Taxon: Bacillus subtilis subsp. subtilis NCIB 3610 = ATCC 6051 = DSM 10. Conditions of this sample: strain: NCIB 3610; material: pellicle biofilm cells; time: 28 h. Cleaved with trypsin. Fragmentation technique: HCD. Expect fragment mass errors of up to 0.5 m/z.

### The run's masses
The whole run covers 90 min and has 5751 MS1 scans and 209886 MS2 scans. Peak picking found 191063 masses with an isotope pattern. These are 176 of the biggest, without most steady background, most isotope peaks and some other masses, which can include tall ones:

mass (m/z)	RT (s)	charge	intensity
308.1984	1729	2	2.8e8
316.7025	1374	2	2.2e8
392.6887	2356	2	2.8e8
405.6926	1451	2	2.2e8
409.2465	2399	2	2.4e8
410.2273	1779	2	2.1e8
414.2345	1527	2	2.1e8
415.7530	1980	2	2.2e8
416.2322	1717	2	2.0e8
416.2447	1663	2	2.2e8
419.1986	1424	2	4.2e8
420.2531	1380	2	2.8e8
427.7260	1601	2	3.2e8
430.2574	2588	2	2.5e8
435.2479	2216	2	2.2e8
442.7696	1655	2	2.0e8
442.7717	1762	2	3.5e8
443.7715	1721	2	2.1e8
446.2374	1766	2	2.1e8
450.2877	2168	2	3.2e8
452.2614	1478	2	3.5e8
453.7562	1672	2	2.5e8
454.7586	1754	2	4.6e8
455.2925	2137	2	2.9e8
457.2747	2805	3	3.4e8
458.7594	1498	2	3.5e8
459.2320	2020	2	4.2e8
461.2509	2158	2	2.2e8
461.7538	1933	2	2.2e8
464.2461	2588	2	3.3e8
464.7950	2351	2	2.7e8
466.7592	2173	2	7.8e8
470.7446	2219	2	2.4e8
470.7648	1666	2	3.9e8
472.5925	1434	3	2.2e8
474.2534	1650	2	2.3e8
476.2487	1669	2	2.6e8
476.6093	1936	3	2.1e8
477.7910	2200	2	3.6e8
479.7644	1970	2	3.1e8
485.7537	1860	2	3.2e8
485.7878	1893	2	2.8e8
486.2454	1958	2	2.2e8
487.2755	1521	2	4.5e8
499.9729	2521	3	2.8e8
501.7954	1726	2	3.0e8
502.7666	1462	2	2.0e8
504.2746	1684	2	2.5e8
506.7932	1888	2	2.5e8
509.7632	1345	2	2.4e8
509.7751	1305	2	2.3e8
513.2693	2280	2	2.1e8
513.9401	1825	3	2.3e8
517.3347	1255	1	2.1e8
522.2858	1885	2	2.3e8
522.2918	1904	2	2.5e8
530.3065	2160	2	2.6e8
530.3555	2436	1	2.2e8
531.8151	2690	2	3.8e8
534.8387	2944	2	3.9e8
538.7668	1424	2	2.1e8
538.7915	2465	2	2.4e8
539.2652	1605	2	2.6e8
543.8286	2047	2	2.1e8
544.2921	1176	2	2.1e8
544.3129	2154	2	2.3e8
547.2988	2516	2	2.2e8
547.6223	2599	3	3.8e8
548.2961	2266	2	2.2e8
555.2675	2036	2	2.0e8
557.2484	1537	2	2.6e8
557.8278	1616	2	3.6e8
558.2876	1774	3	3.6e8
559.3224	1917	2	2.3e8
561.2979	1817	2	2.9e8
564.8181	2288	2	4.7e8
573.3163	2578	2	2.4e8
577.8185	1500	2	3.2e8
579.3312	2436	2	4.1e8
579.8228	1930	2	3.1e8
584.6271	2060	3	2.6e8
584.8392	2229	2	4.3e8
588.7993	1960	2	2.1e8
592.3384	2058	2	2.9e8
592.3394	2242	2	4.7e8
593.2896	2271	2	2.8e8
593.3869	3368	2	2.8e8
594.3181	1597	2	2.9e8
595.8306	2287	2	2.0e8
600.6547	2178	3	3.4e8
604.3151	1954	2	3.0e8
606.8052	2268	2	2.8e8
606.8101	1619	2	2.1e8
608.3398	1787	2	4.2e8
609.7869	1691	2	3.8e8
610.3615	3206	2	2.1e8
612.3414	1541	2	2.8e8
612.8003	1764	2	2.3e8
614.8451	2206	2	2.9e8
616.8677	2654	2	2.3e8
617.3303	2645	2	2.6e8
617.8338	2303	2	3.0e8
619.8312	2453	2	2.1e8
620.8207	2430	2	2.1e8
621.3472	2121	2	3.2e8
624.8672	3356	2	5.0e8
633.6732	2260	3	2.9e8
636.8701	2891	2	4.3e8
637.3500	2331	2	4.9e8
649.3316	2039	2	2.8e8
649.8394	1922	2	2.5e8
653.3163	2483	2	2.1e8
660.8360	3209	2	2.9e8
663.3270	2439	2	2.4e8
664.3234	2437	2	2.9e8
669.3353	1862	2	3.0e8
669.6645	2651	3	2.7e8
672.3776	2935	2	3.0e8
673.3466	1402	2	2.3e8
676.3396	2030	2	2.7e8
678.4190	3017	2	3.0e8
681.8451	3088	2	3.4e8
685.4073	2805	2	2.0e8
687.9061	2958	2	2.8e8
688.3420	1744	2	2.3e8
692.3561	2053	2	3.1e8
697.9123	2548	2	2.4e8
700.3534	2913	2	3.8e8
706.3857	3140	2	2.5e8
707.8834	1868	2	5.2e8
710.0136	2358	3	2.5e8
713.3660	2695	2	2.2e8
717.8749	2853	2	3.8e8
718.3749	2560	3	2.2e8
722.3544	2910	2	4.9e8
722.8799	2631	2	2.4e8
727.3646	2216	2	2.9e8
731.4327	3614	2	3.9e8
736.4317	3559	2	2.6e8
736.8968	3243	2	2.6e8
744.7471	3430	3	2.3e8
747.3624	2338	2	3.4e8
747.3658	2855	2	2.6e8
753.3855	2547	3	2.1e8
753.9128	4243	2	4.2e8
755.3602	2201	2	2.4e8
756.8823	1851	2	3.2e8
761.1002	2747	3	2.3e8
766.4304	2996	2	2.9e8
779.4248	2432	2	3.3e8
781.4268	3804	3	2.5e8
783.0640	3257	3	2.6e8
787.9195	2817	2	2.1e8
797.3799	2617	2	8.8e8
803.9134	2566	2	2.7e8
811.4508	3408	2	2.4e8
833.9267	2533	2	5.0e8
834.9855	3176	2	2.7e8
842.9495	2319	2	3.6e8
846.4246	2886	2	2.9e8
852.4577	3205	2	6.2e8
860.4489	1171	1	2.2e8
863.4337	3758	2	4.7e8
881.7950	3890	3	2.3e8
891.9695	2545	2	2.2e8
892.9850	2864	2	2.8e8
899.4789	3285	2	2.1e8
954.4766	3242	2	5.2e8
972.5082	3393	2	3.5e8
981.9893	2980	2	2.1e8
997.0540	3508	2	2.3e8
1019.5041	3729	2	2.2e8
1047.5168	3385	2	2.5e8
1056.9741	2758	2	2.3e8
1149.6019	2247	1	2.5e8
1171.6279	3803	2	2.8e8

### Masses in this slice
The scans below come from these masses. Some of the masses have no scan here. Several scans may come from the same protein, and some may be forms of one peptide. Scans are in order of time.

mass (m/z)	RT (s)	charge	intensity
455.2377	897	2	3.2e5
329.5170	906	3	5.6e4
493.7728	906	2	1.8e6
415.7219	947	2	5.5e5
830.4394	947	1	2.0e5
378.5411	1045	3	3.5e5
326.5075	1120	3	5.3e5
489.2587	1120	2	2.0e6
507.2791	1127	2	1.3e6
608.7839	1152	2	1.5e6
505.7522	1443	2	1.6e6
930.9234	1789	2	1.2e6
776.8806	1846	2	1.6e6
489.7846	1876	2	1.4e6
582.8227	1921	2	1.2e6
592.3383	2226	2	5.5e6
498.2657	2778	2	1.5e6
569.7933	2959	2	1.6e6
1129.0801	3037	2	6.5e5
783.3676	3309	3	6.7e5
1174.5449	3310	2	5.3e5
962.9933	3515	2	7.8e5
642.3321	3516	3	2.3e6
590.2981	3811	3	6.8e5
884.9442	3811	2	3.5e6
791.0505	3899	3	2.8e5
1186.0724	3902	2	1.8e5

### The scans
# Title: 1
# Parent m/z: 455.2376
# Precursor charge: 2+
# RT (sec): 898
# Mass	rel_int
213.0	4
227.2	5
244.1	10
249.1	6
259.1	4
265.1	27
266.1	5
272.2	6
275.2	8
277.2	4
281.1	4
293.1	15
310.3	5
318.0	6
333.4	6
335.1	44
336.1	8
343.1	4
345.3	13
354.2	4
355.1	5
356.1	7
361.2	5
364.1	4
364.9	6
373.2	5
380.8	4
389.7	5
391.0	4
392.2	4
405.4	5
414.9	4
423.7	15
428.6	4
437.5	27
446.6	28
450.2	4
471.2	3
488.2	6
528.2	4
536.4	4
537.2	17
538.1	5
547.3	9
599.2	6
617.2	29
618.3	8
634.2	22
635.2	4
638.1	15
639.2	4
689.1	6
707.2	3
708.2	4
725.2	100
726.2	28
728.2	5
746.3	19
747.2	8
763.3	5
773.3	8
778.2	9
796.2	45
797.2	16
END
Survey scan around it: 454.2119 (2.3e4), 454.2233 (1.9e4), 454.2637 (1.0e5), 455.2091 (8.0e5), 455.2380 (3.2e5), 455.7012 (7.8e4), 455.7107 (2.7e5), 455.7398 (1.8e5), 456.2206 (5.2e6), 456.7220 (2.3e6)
Matches: {"YEENVKK": "99%"}
Protein: Cytidylate kinase (cmk, P38493)
Ion assignments:
265.1  a(2)
275.2  y(2)
293.1  b(2)
488.2  y(4)
599.2  y(5)-H2O
617.2  y(5) or b(5)-H2O
746.3  y(6) or b(6)-NH3
763.3  b(6)

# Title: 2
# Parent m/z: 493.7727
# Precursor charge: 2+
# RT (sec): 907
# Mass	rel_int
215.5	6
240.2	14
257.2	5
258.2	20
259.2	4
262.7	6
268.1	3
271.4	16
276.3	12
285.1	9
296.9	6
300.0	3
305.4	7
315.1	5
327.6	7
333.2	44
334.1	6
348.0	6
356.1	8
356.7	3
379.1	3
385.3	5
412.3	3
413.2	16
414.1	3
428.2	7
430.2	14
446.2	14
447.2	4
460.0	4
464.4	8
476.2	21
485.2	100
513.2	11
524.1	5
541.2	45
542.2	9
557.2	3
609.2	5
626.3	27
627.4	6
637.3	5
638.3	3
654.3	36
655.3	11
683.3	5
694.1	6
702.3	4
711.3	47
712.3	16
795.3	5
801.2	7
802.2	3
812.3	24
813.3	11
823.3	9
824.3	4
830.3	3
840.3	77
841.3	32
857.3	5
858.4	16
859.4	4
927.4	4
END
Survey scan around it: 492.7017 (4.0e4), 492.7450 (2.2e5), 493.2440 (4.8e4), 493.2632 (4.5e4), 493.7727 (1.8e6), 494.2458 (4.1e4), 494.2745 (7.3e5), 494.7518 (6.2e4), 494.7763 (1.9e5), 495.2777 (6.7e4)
Matches: {"RQQQLGEK": "99%"}
Protein: Cytidylate kinase (cmk, P38493)
Ion assignments:
257.2  a(2)
258.2  y(2)-H2O
268.1  b(2)-NH3
271.4  b(4)++
276.3  y(2)
285.1  b(2)
315.1  y(3)-H2O
333.2  y(3)
413.2  b(3)
414.1  b(3) 13C
428.2  y(4)-H2O
446.2  y(4)
447.2  y(4) 13C
513.2  a(4)
541.2  b(4)
542.2  b(4) 13C
637.3  b(5)-NH3
654.3  b(5)
655.3  b(5) 13C
683.3  a(6)
702.3  y(6)
711.3  b(6)
712.3  b(6) 13C
812.3  y(7)-H2O or a(7)
823.3  b(7)-NH3
824.3  b(7)-NH3 13C
830.3  y(7)
840.3  b(7)
841.3  b(7) 13C

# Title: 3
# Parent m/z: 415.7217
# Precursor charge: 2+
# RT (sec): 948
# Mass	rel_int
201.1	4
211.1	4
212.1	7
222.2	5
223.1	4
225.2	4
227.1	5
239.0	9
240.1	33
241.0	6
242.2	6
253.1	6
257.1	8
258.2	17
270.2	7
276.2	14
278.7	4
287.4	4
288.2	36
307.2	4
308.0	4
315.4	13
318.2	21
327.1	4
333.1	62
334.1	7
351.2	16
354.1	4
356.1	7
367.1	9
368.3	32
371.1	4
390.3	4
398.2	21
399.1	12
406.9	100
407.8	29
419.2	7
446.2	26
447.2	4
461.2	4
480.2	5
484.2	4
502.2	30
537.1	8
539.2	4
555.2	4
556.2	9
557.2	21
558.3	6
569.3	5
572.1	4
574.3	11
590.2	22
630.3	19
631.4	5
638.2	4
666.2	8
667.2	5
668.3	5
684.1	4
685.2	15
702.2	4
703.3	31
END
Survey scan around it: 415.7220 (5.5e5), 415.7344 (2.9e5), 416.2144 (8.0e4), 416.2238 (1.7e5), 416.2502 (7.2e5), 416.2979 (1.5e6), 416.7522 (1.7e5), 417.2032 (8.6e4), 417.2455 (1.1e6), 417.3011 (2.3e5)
Against scan 2, the neutral mass is about 156.10 Da lighter. The peaks in common include scan 2's y(2), y(3) and y(4). Shifted by that mass: that scan's b(3) to 257.1 (b(2) here), b(6) to 555.2 (b(5) here).
Matches: {"QQQLGEK": "99%"}
Protein: Cytidylate kinase (cmk, P38493)
Ion assignments:
239.0  b(2)-H2O
240.1  b(2)-NH3
257.1  b(2)
258.2  y(2)-H2O
276.2  y(2)
333.1  y(3)
367.1  b(3)-H2O
368.3  b(3)-NH3
406.9  precursor-H2O++
446.2  y(4)
447.2  y(4) 13C
480.2  b(4)-H2O
555.2  b(5)
556.2  y(5)-H2O
557.2  y(5)-NH3
558.3  y(5)-NH3 13C
574.3  y(5)
666.2  b(6)-H2O

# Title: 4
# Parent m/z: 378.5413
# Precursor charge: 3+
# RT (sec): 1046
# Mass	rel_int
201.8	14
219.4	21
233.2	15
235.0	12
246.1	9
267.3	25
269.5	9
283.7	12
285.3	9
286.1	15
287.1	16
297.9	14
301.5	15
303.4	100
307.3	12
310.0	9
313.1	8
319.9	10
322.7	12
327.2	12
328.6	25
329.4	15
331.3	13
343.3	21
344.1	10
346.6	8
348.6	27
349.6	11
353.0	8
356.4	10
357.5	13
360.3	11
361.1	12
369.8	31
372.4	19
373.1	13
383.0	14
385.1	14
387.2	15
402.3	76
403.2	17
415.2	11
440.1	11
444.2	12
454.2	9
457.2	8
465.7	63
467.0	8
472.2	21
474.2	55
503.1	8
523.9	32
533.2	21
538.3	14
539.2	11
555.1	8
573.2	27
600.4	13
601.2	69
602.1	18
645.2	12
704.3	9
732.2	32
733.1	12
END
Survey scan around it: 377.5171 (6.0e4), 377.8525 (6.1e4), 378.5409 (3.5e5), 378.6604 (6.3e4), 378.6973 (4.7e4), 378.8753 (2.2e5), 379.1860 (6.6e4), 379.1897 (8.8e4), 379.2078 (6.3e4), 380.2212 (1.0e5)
Matches: {"SVREEMVKR": "99%"}
Protein: Cytidylate kinase (cmk, P38493)
Ion assignments:
267.3  y(4)++
303.4  y(2)
343.3  b(3)
402.3  y(3)
403.2  y(3) 13C
472.2  b(4)
474.2  y(7)++
523.9  y(8)++
533.2  y(4)
601.2  b(5)
602.1  b(5) 13C
732.2  b(6)
733.1  b(6) 13C

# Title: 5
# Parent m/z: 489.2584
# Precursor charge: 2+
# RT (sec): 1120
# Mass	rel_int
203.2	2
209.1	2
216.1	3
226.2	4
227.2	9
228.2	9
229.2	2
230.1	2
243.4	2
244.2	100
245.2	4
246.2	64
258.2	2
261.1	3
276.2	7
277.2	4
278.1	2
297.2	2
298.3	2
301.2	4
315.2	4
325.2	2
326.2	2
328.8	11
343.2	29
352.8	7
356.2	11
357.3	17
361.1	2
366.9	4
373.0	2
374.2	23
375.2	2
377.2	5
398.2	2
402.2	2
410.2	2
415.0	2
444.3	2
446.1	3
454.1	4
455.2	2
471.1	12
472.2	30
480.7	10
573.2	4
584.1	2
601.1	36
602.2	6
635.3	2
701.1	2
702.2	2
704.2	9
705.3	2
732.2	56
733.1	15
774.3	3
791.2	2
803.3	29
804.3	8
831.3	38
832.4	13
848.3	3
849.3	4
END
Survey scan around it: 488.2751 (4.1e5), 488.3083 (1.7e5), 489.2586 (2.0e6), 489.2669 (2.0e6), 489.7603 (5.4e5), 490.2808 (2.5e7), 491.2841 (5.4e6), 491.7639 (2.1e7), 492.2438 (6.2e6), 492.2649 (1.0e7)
Relative to scan 4, the neutral mass is about 156.10 Da lighter. Recurring here: scan 4's b(3), b(4), b(5) and b(6). Moved by the same mass: scan 4's y(3) to 246.2 (y(2) here), y(4) to 377.2 (y(3) here).
Matches: {"SVREEMVK": "99%"}
Protein: Cytidylate kinase (cmk, P38493)
Ion assignments:
228.2  y(2)-H2O or b(4)-NH3++
246.2  y(2)
315.2  a(3)
325.2  b(3)-H2O
343.2  b(3)
377.2  y(3)
454.1  b(4)-H2O
472.2  b(4)
573.2  a(5)
601.1  b(5)
602.2  b(5) 13C
704.2  a(6)
732.2  b(6)
733.1  b(6) 13C
774.3  y(6)-NH3
803.3  a(7)
831.3  b(7)
832.4  b(7) 13C

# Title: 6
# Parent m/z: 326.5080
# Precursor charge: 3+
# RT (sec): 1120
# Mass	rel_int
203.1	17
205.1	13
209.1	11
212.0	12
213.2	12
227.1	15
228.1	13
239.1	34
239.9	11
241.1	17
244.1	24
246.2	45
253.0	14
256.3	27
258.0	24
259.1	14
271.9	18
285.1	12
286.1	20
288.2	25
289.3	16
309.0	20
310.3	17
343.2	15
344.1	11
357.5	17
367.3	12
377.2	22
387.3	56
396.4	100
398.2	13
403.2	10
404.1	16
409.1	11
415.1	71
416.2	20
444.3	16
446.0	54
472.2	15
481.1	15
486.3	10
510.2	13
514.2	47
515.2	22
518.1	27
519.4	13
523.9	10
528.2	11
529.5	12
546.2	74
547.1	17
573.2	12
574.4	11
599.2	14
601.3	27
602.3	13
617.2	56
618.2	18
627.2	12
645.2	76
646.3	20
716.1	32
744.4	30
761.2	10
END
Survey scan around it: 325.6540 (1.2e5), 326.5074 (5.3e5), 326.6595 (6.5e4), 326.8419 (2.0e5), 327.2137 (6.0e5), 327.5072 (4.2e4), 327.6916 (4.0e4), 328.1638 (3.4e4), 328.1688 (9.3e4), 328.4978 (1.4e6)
The same neutral mass as scan 5, at another charge and at about the same time. Recurring here: that scan's b(3), b(4), b(5), y(2) and y(3).
Matches: {"SVREEMVK": "99%"}
Protein: Cytidylate kinase (cmk, P38493)
Ion assignments:
246.2  y(2)
343.2  b(3)
377.2  y(3)
396.4  y(6)++
446.0  y(7)++
472.2  b(4)
601.3  b(5)
602.3  b(5) 13C

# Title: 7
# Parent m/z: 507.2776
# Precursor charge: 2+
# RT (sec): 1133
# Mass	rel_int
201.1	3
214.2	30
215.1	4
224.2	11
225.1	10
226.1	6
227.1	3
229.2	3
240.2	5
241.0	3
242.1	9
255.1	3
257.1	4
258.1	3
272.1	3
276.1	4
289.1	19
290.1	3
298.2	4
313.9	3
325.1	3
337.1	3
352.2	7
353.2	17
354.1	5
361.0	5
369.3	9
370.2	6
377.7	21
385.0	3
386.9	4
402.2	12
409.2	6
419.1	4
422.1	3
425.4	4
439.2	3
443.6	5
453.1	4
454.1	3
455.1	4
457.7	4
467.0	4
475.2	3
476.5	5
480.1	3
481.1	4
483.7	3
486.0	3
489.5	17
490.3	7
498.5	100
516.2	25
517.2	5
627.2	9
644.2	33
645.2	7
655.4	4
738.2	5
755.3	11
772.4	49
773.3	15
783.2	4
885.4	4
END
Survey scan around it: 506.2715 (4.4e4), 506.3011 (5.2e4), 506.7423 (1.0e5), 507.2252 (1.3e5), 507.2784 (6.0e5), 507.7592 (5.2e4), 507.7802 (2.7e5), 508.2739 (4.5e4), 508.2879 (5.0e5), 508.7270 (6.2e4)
Matches: {"QIQQNLNR": "99%"}
Protein: Uncharacterized protein YbfG (ybfG, O31447)
Ion assignments:
214.2  a(2)
224.2  b(2)-H2O
242.1  b(2)
272.1  y(2)-NH3
289.1  y(2)
352.2  b(3)-H2O
353.2  b(3)-NH3
354.1  b(3)-NH3 13C
370.2  b(3)
402.2  y(3)
498.5  precursor-H2O++
516.2  y(4)
517.2  y(4) 13C
627.2  y(5)-NH3
644.2  y(5)
645.2  y(5) 13C
755.3  y(6)-NH3
772.4  y(6)
773.3  y(6) 13C
885.4  y(7)

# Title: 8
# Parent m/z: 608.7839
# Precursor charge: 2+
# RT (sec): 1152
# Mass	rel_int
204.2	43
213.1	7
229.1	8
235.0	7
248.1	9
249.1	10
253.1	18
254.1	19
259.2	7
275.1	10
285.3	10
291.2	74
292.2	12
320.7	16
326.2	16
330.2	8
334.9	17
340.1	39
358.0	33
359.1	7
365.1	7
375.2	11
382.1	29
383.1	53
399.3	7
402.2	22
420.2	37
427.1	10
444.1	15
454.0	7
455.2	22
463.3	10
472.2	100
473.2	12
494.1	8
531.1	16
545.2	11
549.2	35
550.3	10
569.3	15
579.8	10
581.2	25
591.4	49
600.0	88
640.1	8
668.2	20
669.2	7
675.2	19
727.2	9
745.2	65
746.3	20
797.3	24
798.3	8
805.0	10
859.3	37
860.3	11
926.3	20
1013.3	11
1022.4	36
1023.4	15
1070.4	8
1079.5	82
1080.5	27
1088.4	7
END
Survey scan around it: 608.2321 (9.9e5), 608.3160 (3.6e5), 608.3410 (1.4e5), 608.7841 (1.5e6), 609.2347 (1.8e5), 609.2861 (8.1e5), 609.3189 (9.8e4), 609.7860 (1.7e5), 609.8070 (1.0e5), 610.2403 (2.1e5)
Matches: {"HGYNPVEESGK": "99%"}
Protein: Uncharacterized protein YbfG (ybfG, O31447)
Ion assignments:
204.2  y(2)
275.1  y(5)++
291.2  y(3)
330.2  a(3)
340.1  b(3)-H2O
358.0  b(3)
359.1  b(3) 13C
399.3  b(7)++
420.2  y(4)
444.1  a(4)
454.0  b(4)-H2O
455.2  b(4)-NH3
472.2  b(4)
473.2  b(4) 13C
531.1  y(5)-H2O or y(10)-H2O++
549.2  y(5)
550.3  y(5) 13C
569.3  b(5)
600.0  precursor-H2O++
640.1  a(6)
668.2  b(6)
669.2  b(6) 13C
727.2  y(7)-H2O
745.2  y(7)
746.3  y(7) 13C
797.3  b(7)
798.3  b(7) 13C
859.3  y(8)
860.3  y(8) 13C
926.3  b(8)
1013.3  b(9)
1022.4  y(9)
1023.4  y(9) 13C
1070.4  b(10)
1079.5  y(10)
1080.5  y(10) 13C

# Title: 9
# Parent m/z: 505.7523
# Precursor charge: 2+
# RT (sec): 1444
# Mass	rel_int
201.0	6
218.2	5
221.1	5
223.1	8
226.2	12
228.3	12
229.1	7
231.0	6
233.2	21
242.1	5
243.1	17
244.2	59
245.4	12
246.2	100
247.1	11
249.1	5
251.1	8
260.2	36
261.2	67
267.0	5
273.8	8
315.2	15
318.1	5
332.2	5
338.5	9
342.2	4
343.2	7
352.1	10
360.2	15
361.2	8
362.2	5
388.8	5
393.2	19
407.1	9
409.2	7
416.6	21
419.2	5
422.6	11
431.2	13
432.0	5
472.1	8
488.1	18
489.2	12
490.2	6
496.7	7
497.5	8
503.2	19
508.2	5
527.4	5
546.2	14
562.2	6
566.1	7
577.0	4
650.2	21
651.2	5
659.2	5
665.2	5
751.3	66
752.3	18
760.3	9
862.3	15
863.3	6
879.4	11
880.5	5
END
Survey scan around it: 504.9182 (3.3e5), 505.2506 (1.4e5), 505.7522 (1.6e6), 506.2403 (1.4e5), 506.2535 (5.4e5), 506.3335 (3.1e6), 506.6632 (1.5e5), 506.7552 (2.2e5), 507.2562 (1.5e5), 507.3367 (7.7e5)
Matches: {"MQTFSTAPK": "99%"}
Protein: Uncharacterized protein YbfG (ybfG, O31447)
Ion assignments:
226.2  y(2)-H2O
242.1  b(2)-H2O
243.1  b(2)-NH3
244.2  y(2)
260.2  b(2)
315.2  y(3)
343.2  b(3)-H2O
503.2  y(5)
508.2  b(4)
650.2  y(6)
651.2  y(6) 13C
751.3  y(7)
752.3  y(7) 13C
862.3  y(8)-NH3
863.3  y(8)-NH3 13C
879.4  y(8)
880.5  y(8) 13C

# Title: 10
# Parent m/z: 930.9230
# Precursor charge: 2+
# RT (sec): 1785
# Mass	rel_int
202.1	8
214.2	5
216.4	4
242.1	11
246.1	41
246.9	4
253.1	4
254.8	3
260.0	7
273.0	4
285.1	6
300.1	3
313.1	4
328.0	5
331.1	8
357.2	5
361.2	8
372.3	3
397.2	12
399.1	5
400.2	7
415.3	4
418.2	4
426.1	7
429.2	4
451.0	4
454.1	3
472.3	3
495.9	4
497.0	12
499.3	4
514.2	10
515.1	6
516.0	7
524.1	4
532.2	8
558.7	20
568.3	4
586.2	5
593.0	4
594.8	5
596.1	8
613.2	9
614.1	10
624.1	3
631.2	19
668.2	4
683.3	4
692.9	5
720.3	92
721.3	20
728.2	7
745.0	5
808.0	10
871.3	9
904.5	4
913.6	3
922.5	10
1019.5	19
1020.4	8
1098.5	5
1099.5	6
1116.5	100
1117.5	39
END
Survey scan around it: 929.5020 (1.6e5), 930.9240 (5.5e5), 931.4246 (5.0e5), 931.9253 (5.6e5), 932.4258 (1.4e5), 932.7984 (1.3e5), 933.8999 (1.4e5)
Matches: {"DSGASNVNPPSDPVYDAR": "99%"}
Protein: Uncharacterized protein YbfG (ybfG, O31447)
Ion assignments:
242.1  b(3)-H2O
246.1  y(2)
260.0  b(3)
313.1  b(4)-H2O
331.1  b(4)
361.2  y(3)
400.2  b(5)-H2O
418.2  b(5)
514.2  b(6)-H2O
524.1  y(4)
532.2  b(6)
558.7  y(10)++
613.2  b(7)-H2O
614.1  b(7)-NH3
631.2  b(7)
720.3  y(6)
721.3  y(6) 13C
728.2  b(8)-NH3
1019.5  y(9)
1020.4  y(9) 13C
1098.5  y(10)-H2O
1099.5  y(10)-NH3
1116.5  y(10)
1117.5  y(10) 13C

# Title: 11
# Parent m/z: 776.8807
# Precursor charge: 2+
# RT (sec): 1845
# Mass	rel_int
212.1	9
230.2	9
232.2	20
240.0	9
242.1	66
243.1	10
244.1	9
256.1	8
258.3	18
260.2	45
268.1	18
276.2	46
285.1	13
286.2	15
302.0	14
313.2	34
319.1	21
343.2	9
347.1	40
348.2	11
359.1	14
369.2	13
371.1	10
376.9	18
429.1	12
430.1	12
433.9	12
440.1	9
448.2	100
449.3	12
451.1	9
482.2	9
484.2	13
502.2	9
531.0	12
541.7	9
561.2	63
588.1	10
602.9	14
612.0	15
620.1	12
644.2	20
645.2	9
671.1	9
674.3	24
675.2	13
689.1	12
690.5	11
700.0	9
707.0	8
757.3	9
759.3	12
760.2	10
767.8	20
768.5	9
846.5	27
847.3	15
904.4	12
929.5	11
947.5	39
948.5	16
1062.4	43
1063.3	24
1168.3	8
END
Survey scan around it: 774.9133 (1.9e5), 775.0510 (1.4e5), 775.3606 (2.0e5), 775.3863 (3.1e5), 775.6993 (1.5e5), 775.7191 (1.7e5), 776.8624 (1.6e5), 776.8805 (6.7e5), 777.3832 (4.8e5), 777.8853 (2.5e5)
Matches: {"TASAC[+57.0215]DTATIITAEK": "99%"}
Protein: Uncharacterized protein YbfG (ybfG, O31447)
Ion assignments:
242.1  b(3)-H2O
260.2  b(3)
276.2  y(2)
313.2  b(4)-H2O
347.1  y(3)
448.2  y(4)
449.3  y(4) 13C
561.2  y(5)
588.1  b(6)-H2O
674.3  y(6)
675.2  y(6) 13C
767.8  precursor-H2O++
846.5  y(8)
847.3  y(8) 13C
929.5  y(9)-H2O
947.5  y(9)
948.5  y(9) 13C
1062.4  y(10)
1063.3  y(10) 13C

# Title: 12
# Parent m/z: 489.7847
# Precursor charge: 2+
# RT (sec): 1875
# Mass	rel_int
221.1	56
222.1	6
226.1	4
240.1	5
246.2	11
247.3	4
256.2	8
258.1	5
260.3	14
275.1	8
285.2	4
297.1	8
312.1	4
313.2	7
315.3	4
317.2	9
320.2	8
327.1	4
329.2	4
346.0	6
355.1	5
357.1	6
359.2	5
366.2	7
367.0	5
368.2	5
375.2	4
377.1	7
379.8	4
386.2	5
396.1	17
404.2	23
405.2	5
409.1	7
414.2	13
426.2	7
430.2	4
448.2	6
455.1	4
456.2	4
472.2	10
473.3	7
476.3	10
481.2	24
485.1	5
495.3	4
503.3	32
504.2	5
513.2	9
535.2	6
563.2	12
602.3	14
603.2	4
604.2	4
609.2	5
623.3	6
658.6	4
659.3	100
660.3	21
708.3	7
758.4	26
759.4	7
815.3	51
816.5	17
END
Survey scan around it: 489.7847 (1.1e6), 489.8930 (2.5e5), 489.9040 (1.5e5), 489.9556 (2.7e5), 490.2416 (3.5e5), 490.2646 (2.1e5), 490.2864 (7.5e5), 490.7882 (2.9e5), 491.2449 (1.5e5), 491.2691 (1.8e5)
Matches: {"YGVGVVSAVK": "99%"}
Protein: Uncharacterized protein YbfG (ybfG, O31447)
Ion assignments:
221.1  b(2)
246.2  y(2)
317.2  y(3)
320.2  b(3)
359.2  b(4)-H2O
377.1  b(4)
386.2  y(4)-H2O
404.2  y(4)
405.2  y(4) 13C
448.2  a(5)
476.3  b(5)
503.3  y(5)
504.2  y(5) 13C
602.3  y(6)
603.2  y(6) 13C
659.3  y(7)
660.3  y(7) 13C
758.4  y(8)
759.4  y(8) 13C
815.3  y(9)
816.5  y(9) 13C

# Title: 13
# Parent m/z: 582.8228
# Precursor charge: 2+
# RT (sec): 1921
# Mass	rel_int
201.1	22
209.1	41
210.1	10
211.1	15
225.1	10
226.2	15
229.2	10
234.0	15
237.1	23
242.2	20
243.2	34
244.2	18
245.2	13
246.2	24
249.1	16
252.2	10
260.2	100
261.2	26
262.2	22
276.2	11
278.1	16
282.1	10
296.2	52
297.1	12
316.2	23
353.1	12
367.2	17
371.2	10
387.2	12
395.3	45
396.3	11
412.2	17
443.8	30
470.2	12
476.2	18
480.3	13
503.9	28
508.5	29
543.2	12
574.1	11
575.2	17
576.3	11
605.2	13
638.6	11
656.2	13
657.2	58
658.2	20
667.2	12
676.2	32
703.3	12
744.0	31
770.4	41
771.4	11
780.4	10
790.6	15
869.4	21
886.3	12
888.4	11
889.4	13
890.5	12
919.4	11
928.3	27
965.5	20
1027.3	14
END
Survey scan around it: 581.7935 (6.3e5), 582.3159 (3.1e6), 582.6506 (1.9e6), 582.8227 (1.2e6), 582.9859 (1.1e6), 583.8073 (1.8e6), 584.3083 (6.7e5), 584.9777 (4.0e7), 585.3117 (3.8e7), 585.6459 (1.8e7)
Matches: {"GTHVLPNAEVK": "99%"}
Protein: Cytidylate kinase (cmk, P38493)
Ion assignments:
246.2  y(2)
278.1  b(3)-H2O
296.2  b(3)
367.2  a(4)
395.3  b(4)
396.3  b(4) 13C
503.9  y(9)++
508.5  b(5)
574.1  precursor-H2O++
605.2  b(6)
657.2  y(6)
658.2  y(6) 13C
770.4  y(7)
771.4  y(7) 13C
790.6  b(8)
869.4  y(8)
919.4  b(9)

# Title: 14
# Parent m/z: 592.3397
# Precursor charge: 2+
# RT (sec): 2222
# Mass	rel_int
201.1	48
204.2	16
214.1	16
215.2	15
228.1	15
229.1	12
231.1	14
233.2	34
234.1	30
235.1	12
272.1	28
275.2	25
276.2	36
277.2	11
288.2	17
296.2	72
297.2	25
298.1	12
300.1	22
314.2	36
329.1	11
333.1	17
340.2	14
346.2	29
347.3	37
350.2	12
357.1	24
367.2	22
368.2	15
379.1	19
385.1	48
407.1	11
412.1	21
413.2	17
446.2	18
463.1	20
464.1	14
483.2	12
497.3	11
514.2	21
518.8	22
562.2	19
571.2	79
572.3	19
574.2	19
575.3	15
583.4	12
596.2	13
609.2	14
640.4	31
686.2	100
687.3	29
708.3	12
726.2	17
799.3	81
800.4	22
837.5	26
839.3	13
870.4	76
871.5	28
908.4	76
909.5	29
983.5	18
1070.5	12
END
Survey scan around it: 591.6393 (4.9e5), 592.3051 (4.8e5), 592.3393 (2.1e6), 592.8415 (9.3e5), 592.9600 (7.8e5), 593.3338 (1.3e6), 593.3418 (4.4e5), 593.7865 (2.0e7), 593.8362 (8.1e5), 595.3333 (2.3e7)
Matches: {"LSIAIDGPAAAGK": "99%"}
Protein: Cytidylate kinase (cmk, P38493)
Ion assignments:
201.1  b(2)
204.2  y(2)
275.2  y(3)
296.2  b(3)-H2O
314.2  b(3)
329.1  y(4)-NH3
346.2  y(4)
357.1  a(4)
367.2  b(4)-H2O
385.1  b(4)
514.2  y(6)
571.2  y(7)
572.3  y(7) 13C
583.4  precursor-H2O++
686.2  y(8)
687.3  y(8) 13C
799.3  y(9)
800.4  y(9) 13C
870.4  y(10)
871.5  y(10) 13C
983.5  y(11)
1070.5  y(12)

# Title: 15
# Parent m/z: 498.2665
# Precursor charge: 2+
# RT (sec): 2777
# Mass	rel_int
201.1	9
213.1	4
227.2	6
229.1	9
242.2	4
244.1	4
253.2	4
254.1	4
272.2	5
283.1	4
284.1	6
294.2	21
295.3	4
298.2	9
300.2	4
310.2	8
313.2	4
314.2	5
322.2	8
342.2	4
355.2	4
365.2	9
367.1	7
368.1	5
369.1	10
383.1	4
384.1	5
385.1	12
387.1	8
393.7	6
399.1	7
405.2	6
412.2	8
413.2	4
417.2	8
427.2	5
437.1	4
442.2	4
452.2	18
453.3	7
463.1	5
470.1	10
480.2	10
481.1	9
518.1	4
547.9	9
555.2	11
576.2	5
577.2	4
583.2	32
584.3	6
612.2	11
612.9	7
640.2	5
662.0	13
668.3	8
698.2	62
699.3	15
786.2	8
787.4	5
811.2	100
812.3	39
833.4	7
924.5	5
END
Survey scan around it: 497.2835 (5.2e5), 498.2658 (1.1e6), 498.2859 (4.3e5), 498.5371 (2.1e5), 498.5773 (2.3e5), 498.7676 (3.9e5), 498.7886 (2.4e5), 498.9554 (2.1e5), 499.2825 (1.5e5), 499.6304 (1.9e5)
Matches: {"ALLDMSAFK": "99%"}
Protein: Uncharacterized protein YbfG (ybfG, O31447)
Ion assignments:
294.2  y(2)
298.2  b(3)
365.2  y(3)
413.2  b(4)
452.2  y(4)
453.3  y(4) 13C
583.2  y(5)
584.3  y(5) 13C
698.2  y(6)
699.3  y(6) 13C
811.2  y(7)
812.3  y(7) 13C
924.5  y(8)

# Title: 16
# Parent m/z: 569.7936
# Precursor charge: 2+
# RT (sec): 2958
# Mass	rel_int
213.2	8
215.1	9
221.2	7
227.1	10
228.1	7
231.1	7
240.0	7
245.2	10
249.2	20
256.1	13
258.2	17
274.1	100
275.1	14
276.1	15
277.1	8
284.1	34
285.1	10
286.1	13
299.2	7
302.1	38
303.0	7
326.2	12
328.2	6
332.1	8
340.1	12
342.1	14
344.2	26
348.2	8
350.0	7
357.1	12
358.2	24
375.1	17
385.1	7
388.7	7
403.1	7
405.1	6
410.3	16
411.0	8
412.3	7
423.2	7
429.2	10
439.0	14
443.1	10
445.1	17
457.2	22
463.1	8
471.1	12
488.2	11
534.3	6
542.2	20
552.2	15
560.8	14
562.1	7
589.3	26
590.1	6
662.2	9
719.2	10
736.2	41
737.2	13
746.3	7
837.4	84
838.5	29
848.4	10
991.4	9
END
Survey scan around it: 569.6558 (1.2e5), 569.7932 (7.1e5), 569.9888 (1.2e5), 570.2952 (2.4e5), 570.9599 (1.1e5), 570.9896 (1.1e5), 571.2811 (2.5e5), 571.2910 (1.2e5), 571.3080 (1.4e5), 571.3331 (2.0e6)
Matches: {"DWTFTLVEK": "99%"}
Protein: Uncharacterized protein YoaF (yoaF, O31829)
Ion assignments:
274.1  a(2)
276.1  y(2)
284.1  b(2)-H2O
302.1  b(2)
357.1  y(3)-H2O
375.1  y(3) or a(3)
385.1  b(3)-H2O
403.1  b(3)
488.2  y(4)
560.8  precursor-H2O++
589.3  y(5)
590.1  y(5) 13C
736.2  y(6)
737.2  y(6) 13C
746.3  b(6)-H2O
837.4  y(7)
838.5  y(7) 13C

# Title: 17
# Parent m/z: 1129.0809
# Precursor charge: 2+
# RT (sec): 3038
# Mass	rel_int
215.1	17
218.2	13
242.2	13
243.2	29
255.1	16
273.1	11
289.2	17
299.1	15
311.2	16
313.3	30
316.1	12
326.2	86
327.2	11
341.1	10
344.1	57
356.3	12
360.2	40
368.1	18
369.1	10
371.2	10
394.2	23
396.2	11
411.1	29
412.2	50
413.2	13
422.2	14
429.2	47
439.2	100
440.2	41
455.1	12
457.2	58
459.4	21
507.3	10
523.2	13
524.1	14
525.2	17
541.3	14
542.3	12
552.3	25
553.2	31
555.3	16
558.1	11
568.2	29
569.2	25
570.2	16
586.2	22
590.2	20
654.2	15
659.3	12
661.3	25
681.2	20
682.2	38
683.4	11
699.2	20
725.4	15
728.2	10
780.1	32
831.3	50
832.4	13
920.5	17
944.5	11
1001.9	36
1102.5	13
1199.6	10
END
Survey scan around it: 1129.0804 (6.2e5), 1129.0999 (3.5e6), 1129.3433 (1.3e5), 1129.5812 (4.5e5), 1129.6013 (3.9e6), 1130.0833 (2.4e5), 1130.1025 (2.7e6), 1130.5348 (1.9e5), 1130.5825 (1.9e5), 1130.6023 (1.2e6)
Matches: {"ALQIELGISEPADNFGPTTQR": "35%"}
Protein: Uncharacterized protein YbfG (ybfG, O31447), if the peptide is right
Ion assignments:
313.3  b(3)
555.3  b(5)
659.3  y(6)
725.4  b(7)
920.5  y(8)

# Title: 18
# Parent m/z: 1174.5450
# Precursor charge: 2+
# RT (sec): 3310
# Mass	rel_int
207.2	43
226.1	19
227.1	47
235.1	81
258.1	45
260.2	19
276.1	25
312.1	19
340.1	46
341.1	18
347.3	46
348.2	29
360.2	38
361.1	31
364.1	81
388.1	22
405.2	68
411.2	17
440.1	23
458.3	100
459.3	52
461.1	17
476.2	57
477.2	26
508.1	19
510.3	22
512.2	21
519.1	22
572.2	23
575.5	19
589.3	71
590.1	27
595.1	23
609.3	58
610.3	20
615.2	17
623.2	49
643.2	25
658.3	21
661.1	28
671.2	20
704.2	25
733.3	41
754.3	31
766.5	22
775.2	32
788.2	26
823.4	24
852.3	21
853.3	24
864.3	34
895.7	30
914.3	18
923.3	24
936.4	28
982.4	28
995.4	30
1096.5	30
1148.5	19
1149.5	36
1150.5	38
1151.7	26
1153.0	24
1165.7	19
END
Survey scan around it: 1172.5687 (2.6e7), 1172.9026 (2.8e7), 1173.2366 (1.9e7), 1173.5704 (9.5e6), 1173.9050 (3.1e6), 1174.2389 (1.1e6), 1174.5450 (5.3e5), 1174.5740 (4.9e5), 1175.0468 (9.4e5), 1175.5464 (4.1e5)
Matches: {"AFQEFMC[+57.0215]LPQTGYADMPTIK": "99%"}
Protein: Uncharacterized protein YbfG (ybfG, O31447)
Ion assignments:
260.2  y(2)
458.3  y(4)
476.2  b(4)
572.2  y(5)-NH3
589.3  y(5)
590.1  y(5) 13C
595.1  a(5)
623.2  b(5)
754.3  b(6)
775.2  y(7)
914.3  b(7)
995.4  y(9)
1096.5  y(10)
1165.7  precursor-H2O++

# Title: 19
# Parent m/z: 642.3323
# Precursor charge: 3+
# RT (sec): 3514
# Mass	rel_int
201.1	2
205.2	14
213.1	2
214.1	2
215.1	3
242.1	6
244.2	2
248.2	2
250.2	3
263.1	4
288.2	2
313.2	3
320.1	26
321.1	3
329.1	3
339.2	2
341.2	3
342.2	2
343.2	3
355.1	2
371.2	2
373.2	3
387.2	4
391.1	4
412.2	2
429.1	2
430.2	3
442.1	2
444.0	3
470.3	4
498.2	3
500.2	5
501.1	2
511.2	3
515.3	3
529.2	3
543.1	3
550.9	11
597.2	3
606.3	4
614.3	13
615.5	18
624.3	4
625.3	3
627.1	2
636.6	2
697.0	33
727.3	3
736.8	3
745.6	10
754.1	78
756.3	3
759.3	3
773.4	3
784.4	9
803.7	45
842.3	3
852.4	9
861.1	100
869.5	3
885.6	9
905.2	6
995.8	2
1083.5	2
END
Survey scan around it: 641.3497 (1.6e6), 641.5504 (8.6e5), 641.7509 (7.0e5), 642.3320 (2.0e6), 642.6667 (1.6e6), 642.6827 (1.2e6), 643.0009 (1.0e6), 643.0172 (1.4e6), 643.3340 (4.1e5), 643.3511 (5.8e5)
Matches: {"GFDVNYETLIEEIARR": "99%"}
Protein: Cytidylate kinase (cmk, P38493)
Ion assignments:
205.2  b(2)
320.1  b(3)
550.9  y(9)++
615.5  y(10)++
697.0  y(11)++
754.1  y(12)++
773.4  y(6)
803.7  y(13)++
852.4  y(14)-NH3++ or y(14)-H2O++
861.1  y(14)++

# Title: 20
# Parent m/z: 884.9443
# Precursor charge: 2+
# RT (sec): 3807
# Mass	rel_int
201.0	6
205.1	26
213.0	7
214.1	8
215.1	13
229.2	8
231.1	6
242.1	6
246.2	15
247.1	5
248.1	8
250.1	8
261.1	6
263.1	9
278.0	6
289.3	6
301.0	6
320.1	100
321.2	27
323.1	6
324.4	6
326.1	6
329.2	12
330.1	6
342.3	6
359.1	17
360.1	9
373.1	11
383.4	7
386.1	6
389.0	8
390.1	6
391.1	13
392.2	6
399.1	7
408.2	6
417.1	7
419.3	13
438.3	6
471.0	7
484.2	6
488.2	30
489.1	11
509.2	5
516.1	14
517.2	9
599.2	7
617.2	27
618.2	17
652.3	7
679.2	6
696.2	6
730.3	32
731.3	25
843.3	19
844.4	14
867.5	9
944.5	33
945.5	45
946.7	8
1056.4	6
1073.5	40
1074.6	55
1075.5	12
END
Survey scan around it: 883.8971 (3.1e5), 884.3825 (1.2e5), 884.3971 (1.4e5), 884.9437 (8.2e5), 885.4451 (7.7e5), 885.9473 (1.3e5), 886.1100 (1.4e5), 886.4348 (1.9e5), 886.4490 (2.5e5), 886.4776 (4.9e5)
Compared with scan 19, this peptide measures about 156.10 Da lighter. Recurring here: scan 19's b(2) and b(3). Shifted by that mass: scan 19's y(6) to 617.2 (y(5) here).
Matches: {"GFDVNYETLIEEIAR": "99%"}
Protein: Cytidylate kinase (cmk, P38493)
Ion assignments:
205.1  b(2)
229.2  y(2)-NH3
246.2  y(2)
320.1  b(3)
342.3  y(3)-NH3
359.1  y(3)
391.1  a(4)
419.3  b(4)
488.2  y(4)
489.1  y(4) 13C
516.1  b(5)-NH3
599.2  y(5)-H2O
617.2  y(5)
679.2  b(6)-NH3
696.2  b(6)
730.3  y(6)
843.3  y(7)
944.5  y(8)
1056.4  y(9)-NH3
1073.5  y(9)

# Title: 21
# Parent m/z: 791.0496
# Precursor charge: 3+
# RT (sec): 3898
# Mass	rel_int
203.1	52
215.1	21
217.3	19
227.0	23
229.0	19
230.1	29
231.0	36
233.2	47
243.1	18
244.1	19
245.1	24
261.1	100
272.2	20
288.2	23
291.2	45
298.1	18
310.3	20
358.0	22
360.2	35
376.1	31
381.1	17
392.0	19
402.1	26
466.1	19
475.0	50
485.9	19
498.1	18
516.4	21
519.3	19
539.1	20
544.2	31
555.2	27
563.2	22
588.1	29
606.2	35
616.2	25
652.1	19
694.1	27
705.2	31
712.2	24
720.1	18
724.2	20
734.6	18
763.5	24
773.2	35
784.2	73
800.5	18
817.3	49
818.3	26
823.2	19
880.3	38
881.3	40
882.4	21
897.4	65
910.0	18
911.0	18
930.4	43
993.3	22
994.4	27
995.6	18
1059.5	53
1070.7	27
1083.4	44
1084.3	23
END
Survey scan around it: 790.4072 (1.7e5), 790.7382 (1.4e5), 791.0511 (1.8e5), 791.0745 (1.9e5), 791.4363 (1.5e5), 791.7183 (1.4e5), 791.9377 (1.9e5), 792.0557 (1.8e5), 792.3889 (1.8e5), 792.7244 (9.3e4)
Matches: {"MVDEMVLITQQWLNDTYSGK": "99%"}
Protein: Uncharacterized protein YbfG (ybfG, O31447)
Ion assignments:
203.1  a(2)
231.0  b(2)
291.2  y(3)
475.0  b(4)
555.2  y(5)
588.1  b(5)-H2O
606.2  y(10)++ or b(5)
705.2  b(6)
784.2  y(7)
880.3  y(8)-NH3
897.4  y(8)
1083.4  y(9)
1084.3  y(9) 13C

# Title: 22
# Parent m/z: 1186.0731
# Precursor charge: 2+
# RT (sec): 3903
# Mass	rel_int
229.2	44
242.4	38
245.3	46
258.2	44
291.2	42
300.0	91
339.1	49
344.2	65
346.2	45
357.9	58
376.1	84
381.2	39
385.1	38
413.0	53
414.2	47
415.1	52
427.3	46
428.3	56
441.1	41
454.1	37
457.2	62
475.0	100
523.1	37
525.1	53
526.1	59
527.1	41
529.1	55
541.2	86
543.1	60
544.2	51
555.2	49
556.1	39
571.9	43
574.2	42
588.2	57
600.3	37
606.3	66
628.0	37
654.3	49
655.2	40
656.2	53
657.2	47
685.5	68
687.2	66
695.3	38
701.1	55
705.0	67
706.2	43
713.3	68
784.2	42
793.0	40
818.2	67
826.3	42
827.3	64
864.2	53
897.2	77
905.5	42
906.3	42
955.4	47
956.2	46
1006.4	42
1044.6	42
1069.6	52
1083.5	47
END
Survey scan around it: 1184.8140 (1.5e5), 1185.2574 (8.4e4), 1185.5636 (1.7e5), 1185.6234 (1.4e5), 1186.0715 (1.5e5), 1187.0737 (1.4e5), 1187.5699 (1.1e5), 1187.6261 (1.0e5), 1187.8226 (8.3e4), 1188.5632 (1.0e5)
The same neutral mass as scan 21, in a different charge state and at about the same time. Shared peaks include scan 21's b(4), y(3), y(5), y(7) and y(8).
Matches: {"MVDEMVLITQQWLNDTYSGK": "99%"}
Protein: Uncharacterized protein YbfG (ybfG, O31447)
Ion assignments:
291.2  y(3)
454.1  y(4)
475.0  b(4)
555.2  y(5)
606.3  y(10)++
784.2  y(7)
818.2  b(7)
897.2  y(8)

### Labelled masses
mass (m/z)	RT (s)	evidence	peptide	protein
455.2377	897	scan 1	YEENVKK	cmk
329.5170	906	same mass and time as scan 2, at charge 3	RQQQLGEK	cmk
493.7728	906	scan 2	RQQQLGEK	cmk
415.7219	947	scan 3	QQQLGEK	cmk
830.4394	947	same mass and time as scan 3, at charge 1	QQQLGEK	cmk
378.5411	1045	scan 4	SVREEMVKR	cmk
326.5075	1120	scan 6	SVREEMVK	cmk
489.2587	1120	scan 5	SVREEMVK	cmk
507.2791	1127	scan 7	QIQQNLNR	ybfG
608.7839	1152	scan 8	HGYNPVEESGK	ybfG
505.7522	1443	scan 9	MQTFSTAPK	ybfG
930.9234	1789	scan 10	DSGASNVNPPSDPVYDAR	ybfG
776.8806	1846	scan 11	TASAC[+57.0215]DTATIITAEK	ybfG
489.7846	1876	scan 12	YGVGVVSAVK	ybfG
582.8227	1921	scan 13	GTHVLPNAEVK	cmk
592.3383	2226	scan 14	LSIAIDGPAAAGK	cmk
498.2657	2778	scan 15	ALLDMSAFK	ybfG
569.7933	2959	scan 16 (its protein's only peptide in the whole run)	DWTFTLVEK	yoaF (rests on one peptide)
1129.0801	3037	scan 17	ALQIELGISEPADNFGPTTQR (only a guess)	ybfG, if the peptide is right
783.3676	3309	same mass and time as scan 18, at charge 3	AFQEFMC[+57.0215]LPQTGYADMPTIK	ybfG
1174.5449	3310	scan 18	AFQEFMC[+57.0215]LPQTGYADMPTIK	ybfG
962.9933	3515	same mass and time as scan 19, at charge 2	GFDVNYETLIEEIARR	cmk
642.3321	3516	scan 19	GFDVNYETLIEEIARR	cmk
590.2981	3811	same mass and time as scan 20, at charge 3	GFDVNYETLIEEIAR	cmk
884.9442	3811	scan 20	GFDVNYETLIEEIAR	cmk
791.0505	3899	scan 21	MVDEMVLITQQWLNDTYSGK	ybfG
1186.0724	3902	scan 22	MVDEMVLITQQWLNDTYSGK	ybfG

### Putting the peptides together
- Scans 1, 2, 3, 4, 5, 6, 13, 14, 19 and 20: 9 peptides of Cytidylate kinase (cmk, P38493). These scans cover residues 5-17, 107-122, 133-143 and 158-180 of its 224 residues.
- Scans 7, 8, 9, 10, 11, 12, 15, 18, 21 and 22: 9 peptides of Uncharacterized protein YbfG (ybfG, O31447). These scans cover residues 1-31, 133-141, 152-159, 245-274, 286-300, 418-426 and 499-516 of its 732 residues. Scan 17 may belong here too.